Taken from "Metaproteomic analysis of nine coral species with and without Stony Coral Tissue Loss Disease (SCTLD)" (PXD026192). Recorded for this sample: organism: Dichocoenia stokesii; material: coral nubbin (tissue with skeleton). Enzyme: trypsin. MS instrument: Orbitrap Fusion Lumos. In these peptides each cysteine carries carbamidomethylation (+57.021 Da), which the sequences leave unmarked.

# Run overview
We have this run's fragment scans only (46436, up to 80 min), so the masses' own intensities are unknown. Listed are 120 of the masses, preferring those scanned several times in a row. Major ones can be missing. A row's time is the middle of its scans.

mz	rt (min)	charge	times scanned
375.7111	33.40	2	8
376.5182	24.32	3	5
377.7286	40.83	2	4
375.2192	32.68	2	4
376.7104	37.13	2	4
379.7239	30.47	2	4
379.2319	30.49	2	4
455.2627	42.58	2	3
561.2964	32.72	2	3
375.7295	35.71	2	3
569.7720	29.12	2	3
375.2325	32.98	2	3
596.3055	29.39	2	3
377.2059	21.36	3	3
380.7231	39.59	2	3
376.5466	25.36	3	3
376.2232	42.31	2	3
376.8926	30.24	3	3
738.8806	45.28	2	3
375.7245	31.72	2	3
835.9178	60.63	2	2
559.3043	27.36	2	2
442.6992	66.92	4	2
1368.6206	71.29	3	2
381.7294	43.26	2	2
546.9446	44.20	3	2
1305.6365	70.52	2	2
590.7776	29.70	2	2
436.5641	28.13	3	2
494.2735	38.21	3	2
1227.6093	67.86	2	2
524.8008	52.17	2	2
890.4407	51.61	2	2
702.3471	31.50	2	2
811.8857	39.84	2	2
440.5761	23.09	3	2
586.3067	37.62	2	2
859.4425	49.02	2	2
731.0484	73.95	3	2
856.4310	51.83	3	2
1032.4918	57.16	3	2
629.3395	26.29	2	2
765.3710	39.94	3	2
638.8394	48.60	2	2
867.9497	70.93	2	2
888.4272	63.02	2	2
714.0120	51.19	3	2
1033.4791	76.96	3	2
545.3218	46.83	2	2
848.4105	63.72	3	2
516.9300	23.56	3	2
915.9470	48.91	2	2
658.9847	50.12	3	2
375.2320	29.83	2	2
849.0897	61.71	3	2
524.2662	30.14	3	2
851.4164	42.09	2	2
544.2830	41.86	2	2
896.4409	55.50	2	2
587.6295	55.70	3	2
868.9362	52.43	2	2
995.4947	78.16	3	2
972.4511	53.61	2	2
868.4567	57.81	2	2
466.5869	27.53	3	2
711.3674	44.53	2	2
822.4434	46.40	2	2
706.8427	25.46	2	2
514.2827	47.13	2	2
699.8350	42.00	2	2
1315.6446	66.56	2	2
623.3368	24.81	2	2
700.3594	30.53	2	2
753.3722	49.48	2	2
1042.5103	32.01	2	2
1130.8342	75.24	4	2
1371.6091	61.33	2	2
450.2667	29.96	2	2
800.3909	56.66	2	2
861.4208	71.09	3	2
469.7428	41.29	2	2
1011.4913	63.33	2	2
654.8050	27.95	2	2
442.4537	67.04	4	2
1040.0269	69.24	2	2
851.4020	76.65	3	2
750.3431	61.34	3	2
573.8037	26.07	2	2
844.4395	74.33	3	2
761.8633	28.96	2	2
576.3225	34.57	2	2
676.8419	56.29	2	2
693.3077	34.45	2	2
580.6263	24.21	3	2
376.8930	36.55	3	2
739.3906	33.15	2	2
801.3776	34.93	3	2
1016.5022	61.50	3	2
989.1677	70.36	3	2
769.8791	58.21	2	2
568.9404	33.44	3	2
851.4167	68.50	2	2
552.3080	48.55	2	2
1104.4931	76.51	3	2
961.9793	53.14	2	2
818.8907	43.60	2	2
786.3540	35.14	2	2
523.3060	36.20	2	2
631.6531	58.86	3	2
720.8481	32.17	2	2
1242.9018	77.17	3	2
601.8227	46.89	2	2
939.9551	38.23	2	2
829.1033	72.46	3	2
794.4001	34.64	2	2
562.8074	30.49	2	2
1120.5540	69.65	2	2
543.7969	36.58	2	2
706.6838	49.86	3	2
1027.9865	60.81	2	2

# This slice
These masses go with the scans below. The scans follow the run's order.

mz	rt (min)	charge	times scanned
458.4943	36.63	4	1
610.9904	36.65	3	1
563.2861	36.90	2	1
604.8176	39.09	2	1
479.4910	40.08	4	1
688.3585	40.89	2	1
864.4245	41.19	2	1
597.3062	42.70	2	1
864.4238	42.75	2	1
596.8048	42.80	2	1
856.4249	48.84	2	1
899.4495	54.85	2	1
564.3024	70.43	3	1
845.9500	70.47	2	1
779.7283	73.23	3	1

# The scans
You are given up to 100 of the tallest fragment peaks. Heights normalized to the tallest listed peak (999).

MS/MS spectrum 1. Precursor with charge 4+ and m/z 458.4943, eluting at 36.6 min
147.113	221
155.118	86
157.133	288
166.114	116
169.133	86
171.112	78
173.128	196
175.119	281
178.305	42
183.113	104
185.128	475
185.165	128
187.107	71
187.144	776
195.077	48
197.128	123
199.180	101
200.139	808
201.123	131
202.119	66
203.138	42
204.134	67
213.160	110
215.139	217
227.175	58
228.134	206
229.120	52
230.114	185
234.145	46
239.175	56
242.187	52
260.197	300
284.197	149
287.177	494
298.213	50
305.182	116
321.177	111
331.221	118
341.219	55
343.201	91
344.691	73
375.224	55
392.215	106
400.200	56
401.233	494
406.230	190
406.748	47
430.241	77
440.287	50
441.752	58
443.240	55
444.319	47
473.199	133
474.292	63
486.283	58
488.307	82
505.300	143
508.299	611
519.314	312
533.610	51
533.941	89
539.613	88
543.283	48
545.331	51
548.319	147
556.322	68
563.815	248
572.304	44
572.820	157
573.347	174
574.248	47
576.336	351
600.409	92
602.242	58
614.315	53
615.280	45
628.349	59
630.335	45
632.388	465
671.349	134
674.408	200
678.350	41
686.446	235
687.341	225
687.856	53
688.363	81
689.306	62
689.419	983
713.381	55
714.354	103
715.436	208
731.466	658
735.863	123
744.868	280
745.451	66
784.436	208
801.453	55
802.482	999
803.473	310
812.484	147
Best hit: TLKDNEDTILDLERR [confident, 98%]
Peak annotations:
y1+ 175.119
y2+ 331.221
y2++ 166.114
y4+ 573.347
y4++ 287.177
y5++ 344.691
y6+ 801.453
y6++ 401.233
y8++ 508.299
y10++ 630.335
y12++ 744.868
y13+++ 539.613
b2+ 215.139
b5+ 572.304
y3-NH3+ 443.240
y4-NH3+ 556.322
y5-NH3+ 671.349
y6-NH3+ 784.436
y11-H2O++ 678.350
y12-H2O++ 735.863
b2-H2O+ 197.128
a2+ 187.144

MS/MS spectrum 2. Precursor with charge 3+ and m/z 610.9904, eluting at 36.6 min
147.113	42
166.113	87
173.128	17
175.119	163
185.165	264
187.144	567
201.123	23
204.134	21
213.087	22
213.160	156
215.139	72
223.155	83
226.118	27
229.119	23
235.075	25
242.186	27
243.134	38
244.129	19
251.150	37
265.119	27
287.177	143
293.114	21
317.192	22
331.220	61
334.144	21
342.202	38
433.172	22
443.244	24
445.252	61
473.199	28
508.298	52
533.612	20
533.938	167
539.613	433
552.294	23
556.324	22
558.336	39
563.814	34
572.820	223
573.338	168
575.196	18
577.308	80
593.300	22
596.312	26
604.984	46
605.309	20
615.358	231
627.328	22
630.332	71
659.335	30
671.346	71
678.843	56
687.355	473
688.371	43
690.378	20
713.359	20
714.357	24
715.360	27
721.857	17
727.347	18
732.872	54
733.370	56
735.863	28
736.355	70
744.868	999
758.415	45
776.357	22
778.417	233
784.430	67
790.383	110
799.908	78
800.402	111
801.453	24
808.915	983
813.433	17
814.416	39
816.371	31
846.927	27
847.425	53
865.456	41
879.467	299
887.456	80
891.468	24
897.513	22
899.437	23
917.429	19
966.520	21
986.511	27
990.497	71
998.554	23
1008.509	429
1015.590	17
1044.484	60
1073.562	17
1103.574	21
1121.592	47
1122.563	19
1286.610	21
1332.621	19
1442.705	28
The same neutral mass as scan 1, at another charge and at about the same time. Shared peaks include that scan's y2+, y2++, y4++, y6+, y8++, y10++, y12++ and y13+++.
Best hit: TLKDNEDTILDLERR [confident, 98%]
Peak annotations:
y1+ 175.119
y2+ 331.220
y2++ 166.113
y4++ 287.177
y5+ 688.371
y6+ 801.453
y8+ 1015.590
y8++ 508.298
y10++ 630.332
y11++ 687.355
y12++ 744.868
y13++ 808.915
y13+++ 539.613
y14++ 865.456
y14+++ 577.308
b2+ 215.139
b7+ 816.371
b8+ 917.429
y4-NH3+ 556.324
y5-NH3+ 671.346
y6-NH3+ 784.430
y7-NH3+ 897.513
y8-NH3+ 998.554
y11-NH3++ 678.843
y12-H2O++ 735.863
y12-NH3++ 736.355
y13-H2O++ 799.908
y13-NH3++ 800.402
a2+ 187.144
prec-H2O+++ 604.984
prec-NH3+++ 605.309
internal-LD-CO 201.123
internal-LD 229.119
internal-LK 242.186
internal-LE 243.134
internal-KD 244.129
internal-ILD 342.202

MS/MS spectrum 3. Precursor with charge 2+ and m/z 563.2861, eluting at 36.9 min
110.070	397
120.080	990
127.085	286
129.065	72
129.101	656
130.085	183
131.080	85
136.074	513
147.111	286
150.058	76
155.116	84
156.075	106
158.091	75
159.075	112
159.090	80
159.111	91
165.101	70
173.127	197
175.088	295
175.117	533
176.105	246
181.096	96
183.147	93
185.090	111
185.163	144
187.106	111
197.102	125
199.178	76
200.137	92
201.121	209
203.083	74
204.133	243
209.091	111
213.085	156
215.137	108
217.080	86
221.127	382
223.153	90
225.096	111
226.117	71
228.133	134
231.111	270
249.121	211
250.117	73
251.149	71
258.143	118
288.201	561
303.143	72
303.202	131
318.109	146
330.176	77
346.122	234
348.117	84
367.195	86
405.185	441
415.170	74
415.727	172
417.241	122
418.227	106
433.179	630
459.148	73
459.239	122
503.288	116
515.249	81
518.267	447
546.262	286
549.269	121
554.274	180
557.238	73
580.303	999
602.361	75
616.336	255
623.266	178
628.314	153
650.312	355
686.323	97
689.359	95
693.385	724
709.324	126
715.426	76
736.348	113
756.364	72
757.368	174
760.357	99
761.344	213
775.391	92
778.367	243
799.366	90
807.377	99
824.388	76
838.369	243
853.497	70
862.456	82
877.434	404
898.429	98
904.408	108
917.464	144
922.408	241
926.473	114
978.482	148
Best hit: FTVQTMDVGK [confident, 99%]
Peak annotations:
y1+ 147.111
y2+ 204.133
y3+ 303.202
y4+ 418.227
y5+ 549.269
y6+ 650.312
y7+ 778.367
y8+ 877.434
y9+ 978.482
b2+ 249.121
y1-H2O+ 129.101
y1-NH3+ 130.085
y2-NH3+ 187.106
y7-H2O+ 760.357
y7-NH3+ 761.344
b2-H2O+ 231.111
b3-H2O+ 330.176
b8-H2O+ 904.408
a2+ 221.127
prec-H2O++ 554.274
internal-TMD 348.117
imm(F) 120.080

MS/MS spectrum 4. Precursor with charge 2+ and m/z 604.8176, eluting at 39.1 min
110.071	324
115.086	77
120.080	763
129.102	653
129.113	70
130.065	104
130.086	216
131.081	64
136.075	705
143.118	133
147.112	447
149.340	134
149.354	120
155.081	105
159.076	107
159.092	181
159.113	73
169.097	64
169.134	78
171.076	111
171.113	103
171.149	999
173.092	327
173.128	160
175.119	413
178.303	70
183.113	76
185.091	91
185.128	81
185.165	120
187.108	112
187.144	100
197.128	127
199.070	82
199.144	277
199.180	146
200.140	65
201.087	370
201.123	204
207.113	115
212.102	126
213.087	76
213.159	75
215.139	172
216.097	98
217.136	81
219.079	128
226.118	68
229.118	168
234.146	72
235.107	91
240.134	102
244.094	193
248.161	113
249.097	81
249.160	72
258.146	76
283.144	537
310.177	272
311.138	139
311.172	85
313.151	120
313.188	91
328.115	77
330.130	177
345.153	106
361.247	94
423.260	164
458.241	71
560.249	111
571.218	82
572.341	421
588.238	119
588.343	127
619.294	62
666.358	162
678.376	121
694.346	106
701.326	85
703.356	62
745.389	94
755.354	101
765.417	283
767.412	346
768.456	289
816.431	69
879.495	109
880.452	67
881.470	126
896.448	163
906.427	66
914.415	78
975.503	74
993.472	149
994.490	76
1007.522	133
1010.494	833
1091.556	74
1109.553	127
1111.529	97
Best hit: unknown

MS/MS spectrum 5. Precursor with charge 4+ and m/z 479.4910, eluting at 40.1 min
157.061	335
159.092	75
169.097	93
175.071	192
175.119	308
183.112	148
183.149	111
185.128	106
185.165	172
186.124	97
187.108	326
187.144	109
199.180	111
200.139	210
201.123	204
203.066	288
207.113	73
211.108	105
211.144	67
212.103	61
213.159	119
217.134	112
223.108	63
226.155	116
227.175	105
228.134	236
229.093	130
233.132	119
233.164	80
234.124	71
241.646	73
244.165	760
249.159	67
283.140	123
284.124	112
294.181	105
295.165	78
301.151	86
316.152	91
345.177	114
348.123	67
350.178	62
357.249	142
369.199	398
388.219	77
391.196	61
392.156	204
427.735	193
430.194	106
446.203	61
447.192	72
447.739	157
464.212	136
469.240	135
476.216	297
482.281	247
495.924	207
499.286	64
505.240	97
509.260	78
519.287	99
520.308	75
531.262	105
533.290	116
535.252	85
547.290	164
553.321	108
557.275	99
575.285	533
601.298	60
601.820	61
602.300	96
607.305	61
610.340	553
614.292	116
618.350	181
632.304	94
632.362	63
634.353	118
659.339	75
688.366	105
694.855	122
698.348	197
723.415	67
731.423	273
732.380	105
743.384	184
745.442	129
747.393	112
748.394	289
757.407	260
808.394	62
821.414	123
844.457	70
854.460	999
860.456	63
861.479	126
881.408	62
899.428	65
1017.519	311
Best hit: SDLNPADGKYPFGALGHR [confident, 99%]
Peak annotations:
y1+ 175.119
y3+ 369.199
y4+ 482.281
y4++ 241.646
y5+ 553.321
y6+ 610.340
y7+ 757.407
y8+ 854.460
y8++ 427.735
y9+ 1017.519
y9++ 509.260
y11++ 601.820
y12++ 659.339
y13++ 694.855
y14++ 743.384
y14+++ 495.924
b2+ 203.066
b3+ 316.152
b4+ 430.194
y4-NH3++ 233.132
b9-NH3+ 881.408
a2+ 175.071
internal-NPA 283.140
internal-PAD 284.124
internal-DGK 301.151
internal-DGKY 464.212
internal-PADGK 469.240
internal-PADGKY 632.304

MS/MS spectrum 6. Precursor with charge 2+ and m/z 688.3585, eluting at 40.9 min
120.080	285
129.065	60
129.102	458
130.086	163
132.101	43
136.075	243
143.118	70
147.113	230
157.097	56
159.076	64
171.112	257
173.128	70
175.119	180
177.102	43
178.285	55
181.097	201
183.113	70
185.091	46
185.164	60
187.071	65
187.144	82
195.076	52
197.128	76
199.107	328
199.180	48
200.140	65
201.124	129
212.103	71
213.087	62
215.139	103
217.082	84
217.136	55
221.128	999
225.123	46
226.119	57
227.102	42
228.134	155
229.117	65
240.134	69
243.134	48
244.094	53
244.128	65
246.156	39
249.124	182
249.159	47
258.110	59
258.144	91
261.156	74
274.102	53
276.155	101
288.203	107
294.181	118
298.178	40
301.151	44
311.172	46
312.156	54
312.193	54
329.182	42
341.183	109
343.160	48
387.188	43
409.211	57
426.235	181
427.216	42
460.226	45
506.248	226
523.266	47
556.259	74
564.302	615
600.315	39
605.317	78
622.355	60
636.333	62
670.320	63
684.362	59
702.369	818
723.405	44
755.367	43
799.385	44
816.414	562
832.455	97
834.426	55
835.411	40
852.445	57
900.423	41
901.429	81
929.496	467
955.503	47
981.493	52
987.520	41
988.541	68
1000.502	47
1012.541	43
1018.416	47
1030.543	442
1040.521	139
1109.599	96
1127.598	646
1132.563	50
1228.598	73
Best hit: TFPTINPVTEEK [confident, 99%]
Peak annotations:
y1+ 147.113
y2+ 276.155
y4+ 506.248
y5+ 605.317
y6+ 702.369
y7+ 816.414
y8+ 929.496
y9+ 1030.543
y10+ 1127.598
y10++ 564.302
b2+ 249.124
y1-H2O+ 129.102
y1-NH3+ 130.086
y2-H2O+ 258.144
y3-H2O+ 387.188
y6-H2O+ 684.362
y7-NH3+ 799.385
y9-H2O+ 1012.541
y10-H2O+ 1109.599
a2+ 221.128
internal-PT-CO 171.112
internal-VT-CO 173.128
internal-PT-H2O 181.097
internal-VT-H2O 183.113
internal-TI-CO 187.144
internal-PV 197.128
internal-PT 199.107
internal-IN-CO 200.140
internal-VT 201.124
internal-NP 212.103
internal-TI 215.139
internal-IN 228.134
internal-PTI-H2O 294.181
internal-PVT 298.178
internal-NPV 311.172
internal-PTI 312.193
internal-TIN 329.182
internal-PTIN 426.235
internal-PVTEE 556.259
internal-PTINPV 622.355
imm(F) 120.080

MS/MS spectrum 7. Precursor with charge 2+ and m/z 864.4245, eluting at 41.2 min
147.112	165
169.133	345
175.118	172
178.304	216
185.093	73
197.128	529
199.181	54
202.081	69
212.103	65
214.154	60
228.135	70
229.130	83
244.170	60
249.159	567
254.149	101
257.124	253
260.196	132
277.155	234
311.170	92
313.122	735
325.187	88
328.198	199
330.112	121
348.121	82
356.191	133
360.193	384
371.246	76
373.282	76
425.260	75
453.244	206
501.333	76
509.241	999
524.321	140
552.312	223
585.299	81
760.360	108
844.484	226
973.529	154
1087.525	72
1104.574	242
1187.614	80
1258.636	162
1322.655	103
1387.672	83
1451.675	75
Best hit: not identified

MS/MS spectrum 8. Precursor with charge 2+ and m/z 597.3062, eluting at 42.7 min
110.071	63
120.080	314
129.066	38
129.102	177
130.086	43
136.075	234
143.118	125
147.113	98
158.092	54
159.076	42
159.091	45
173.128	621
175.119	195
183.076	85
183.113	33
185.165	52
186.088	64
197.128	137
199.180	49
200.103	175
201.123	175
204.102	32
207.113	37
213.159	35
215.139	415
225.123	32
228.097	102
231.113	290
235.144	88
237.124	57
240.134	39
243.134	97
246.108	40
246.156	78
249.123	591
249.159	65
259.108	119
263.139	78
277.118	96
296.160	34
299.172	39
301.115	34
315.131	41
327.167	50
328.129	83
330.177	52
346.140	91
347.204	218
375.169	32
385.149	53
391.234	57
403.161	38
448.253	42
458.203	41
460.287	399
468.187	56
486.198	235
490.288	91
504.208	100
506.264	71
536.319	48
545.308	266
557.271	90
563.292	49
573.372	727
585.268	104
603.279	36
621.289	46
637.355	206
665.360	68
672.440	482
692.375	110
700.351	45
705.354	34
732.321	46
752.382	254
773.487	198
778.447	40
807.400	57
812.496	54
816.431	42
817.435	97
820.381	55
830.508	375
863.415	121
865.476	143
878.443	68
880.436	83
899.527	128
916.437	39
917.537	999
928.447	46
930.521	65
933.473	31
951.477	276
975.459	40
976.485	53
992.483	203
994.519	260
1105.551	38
Best hit: TVNADFPGPFK as its M+1 isotope [confident, 99%]
Peak annotations:
y1+ 147.113
y3+ 391.234
y4+ 448.253
y5+ 545.308
y6+ 692.375
y7+ 807.400
y8+ 878.443
y9+ 992.483
b2+ 201.123
y1-H2O+ 129.102
y1-NH3+ 130.086
y9-NH3+ 975.459
b2-H2O+ 183.113
a2+ 173.128
imm(F) 120.080

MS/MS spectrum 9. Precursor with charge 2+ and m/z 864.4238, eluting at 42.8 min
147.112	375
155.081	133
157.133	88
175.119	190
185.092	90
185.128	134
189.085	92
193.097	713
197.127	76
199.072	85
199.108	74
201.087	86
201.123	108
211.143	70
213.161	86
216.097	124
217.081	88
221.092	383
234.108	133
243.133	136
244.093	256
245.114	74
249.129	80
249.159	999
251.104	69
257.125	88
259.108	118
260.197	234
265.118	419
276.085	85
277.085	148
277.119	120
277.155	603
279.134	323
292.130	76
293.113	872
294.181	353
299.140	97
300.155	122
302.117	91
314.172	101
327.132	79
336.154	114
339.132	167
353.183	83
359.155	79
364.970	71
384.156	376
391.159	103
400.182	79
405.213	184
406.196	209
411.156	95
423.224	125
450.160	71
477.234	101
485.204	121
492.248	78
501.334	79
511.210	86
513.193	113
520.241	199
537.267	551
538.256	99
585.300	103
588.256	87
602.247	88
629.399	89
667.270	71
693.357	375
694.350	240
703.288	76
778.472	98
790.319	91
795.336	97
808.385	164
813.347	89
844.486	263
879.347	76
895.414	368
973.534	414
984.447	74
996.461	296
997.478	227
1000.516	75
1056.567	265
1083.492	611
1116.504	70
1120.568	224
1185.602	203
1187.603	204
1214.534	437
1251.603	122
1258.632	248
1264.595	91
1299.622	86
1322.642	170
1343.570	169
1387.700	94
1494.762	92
Best hit: none found

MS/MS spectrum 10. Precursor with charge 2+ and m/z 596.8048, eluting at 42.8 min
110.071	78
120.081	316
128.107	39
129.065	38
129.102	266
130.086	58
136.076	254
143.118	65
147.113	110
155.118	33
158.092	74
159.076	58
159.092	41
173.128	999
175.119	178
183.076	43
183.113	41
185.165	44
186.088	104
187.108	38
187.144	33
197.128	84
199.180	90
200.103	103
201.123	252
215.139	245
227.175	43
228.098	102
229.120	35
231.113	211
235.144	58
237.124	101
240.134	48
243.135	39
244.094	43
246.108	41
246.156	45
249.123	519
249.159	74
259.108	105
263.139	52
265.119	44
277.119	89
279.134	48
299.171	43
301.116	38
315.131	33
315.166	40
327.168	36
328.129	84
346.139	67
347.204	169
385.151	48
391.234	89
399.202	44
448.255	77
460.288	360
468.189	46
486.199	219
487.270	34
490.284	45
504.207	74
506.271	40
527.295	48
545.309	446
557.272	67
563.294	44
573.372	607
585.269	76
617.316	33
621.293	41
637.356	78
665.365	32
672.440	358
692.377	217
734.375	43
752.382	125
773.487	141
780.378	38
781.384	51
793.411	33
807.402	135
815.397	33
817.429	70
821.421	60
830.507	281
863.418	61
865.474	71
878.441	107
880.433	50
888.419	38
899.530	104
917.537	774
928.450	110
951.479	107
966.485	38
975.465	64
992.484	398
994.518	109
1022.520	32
Best hit: TVNADFPGPFK [confident, 99%]
Peak annotations:
y1+ 147.113
y3+ 391.234
y4+ 448.255
y5+ 545.309
y6+ 692.377
y7+ 807.402
y8+ 878.441
y9+ 992.484
b2+ 201.123
b3+ 315.166
y1-H2O+ 129.102
y1-NH3+ 130.086
y9-NH3+ 975.465
b2-H2O+ 183.113
a2+ 173.128
internal-NAD 301.116
internal-FPGP 399.202
imm(F) 120.081

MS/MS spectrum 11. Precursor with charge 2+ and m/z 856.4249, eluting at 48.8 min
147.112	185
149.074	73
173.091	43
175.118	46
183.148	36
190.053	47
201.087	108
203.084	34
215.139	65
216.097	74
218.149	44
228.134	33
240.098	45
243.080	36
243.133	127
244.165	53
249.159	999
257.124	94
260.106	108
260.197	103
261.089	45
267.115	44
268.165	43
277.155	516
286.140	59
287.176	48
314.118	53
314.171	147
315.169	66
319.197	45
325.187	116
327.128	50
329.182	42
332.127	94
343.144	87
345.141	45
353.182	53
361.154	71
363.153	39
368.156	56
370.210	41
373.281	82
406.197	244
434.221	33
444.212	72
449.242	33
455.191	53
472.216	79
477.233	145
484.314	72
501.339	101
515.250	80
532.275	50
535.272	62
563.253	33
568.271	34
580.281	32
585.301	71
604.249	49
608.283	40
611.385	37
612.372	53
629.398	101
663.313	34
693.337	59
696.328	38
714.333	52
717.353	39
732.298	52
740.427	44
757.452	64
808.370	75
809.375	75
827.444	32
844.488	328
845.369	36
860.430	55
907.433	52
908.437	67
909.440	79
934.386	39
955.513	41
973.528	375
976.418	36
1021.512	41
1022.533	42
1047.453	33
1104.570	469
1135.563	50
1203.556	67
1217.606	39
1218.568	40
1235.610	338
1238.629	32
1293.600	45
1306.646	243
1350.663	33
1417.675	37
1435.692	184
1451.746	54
Best hit: none found

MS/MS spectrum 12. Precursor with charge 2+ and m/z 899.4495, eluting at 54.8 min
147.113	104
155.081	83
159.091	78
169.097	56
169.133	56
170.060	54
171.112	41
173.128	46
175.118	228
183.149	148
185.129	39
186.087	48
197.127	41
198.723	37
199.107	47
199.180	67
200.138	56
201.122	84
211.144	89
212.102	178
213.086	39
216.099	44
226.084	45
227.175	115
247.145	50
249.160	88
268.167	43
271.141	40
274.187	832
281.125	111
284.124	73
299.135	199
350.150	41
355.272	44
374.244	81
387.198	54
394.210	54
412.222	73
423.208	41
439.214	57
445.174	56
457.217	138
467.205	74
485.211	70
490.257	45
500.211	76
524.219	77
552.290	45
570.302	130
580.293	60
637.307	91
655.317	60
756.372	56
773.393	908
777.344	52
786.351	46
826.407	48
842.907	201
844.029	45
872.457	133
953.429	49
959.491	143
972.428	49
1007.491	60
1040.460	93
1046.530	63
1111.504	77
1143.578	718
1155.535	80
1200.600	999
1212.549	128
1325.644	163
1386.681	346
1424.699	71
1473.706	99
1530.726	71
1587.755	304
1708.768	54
Best hit: LPGGSWGPSSVPWTDVR [confident, 99%]
Peak annotations:
y1+ 175.118
y2+ 274.187
y4+ 490.257
y6+ 773.393
y7+ 872.457
y8+ 959.491
y9+ 1046.530
y10+ 1143.578
y11+ 1200.600
y12+ 1386.681
y13+ 1473.706
y14+ 1530.726
y15+ 1587.755
y16++ 842.907
b2+ 211.144
b3+ 268.167
b5+ 412.222
b7+ 655.317
y6-NH3+ 756.372
b5-H2O+ 394.210
b6-H2O+ 580.293
b7-H2O+ 637.307
b11-H2O+ 1007.491
a2+ 183.149
internal-PG 155.081
internal-VP-CO 169.133
internal-VP 197.127
internal-PGG 212.102
internal-PGGS 299.135
internal-PGGSW 485.211
internal-PWTD 500.211
imm(W) 159.091

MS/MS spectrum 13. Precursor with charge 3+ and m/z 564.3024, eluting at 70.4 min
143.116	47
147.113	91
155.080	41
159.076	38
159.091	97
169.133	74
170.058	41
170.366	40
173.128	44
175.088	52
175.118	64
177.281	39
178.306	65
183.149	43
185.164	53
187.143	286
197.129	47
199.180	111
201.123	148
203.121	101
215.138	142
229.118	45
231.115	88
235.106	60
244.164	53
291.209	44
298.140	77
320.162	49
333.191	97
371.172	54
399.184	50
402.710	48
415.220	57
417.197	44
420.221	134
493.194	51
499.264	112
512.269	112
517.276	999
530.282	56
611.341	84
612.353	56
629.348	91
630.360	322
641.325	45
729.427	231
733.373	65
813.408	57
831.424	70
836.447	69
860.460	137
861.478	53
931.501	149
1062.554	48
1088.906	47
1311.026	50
Best hit: TLDSLVMAMVIPSWK [confident, 99%]
Peak annotations:
y1+ 147.113
y2+ 333.191
y3+ 420.221
y4+ 517.276
y5+ 630.360
y6+ 729.427
y7+ 860.460
y8+ 931.501
y9+ 1062.554
b2+ 215.138
b4+ 417.197
b5+ 530.282
b6+ 629.348
b8+ 831.424
y4-H2O+ 499.264
y5-H2O+ 612.353
b2-H2O+ 197.129
b4-H2O+ 399.184
b5-H2O+ 512.269
b6-H2O+ 611.341
b8-H2O+ 813.408
a2+ 187.143
internal-SL-CO 173.128
internal-SL 201.123
internal-VM-CO 203.121
internal-LD 229.118
internal-VM 231.115
internal-PSW 371.172
internal-DSLV 415.220
imm(W) 159.091

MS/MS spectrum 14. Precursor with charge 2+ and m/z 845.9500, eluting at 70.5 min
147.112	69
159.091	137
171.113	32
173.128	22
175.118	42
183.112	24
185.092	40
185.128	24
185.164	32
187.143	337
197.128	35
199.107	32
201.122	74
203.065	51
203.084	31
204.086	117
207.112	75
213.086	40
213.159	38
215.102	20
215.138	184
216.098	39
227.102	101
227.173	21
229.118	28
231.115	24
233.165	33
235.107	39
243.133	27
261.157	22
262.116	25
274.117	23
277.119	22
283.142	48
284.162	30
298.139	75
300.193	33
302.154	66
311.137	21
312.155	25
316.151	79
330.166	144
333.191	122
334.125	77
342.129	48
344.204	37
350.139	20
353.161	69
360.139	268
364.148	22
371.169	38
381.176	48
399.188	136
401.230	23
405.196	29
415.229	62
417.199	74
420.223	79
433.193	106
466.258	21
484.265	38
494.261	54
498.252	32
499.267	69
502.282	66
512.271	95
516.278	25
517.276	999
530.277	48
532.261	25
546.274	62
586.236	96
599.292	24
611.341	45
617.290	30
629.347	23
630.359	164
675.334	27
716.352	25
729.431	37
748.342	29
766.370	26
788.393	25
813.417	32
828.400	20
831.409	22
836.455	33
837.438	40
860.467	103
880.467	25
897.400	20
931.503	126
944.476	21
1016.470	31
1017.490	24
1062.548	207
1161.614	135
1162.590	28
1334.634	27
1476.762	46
The same neutral mass as scan 13, in a different charge state and at about the same time. Recurring here: that scan's y2+, y3+, y4+, y5+, y6+, y7+, y8+ and y9+.
Best hit: TLDSLVMAMVIPSWK [confident, 99%]
Peak annotations:
y1+ 147.112
y2+ 333.191
y3+ 420.223
y4+ 517.276
y5+ 630.359
y6+ 729.431
y7+ 860.467
y8+ 931.503
y8++ 466.258
y9+ 1062.548
y10+ 1161.614
y13+ 1476.762
b2+ 215.138
b3+ 330.166
b4+ 417.199
b5+ 530.277
b6+ 629.347
y4-H2O+ 499.267
b2-H2O+ 197.128
b3-H2O+ 312.155
b4-H2O+ 399.188
b5-H2O+ 512.271
b6-H2O+ 611.341
b8-H2O+ 813.417
a2+ 187.143
a5+ 502.282
prec-NH3++ 837.438
internal-SL-CO 173.128
internal-SL-H2O 183.112
internal-PS 185.092
internal-LV-CO 185.164
internal-SL 201.122
internal-DS 203.065
internal-MA 203.084
internal-LV 213.159
internal-LD 229.118
internal-VM 231.115
internal-SW 274.117
internal-LDS-H2O 298.139
internal-SLV 300.193
internal-VMA 302.154
internal-LDS 316.151
internal-MAM 334.125
internal-PSW-H2O 353.161
internal-PSW 371.169
internal-VMAM 433.193
imm(W) 159.091

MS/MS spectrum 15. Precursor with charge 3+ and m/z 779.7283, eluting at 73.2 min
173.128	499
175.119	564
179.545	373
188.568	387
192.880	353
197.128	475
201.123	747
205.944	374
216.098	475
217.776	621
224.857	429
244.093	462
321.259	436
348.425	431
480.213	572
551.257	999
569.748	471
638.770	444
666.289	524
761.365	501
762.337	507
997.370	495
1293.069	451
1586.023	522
Best hit: unassigned

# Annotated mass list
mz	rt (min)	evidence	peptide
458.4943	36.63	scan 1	TLKDNEDTILDLERR
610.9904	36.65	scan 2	TLKDNEDTILDLERR
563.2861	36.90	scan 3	FTVQTMDVGK
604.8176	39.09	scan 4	no label
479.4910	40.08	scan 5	SDLNPADGKYPFGALGHR
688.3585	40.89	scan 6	TFPTINPVTEEK
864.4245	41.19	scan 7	no label
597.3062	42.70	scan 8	TVNADFPGPFK as its M+1 isotope
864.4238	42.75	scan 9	no label
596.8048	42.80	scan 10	TVNADFPGPFK
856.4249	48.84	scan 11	no label
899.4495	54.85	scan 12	LPGGSWGPSSVPWTDVR
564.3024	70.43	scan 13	TLDSLVMAMVIPSWK
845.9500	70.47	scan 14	TLDSLVMAMVIPSWK
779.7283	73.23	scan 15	no label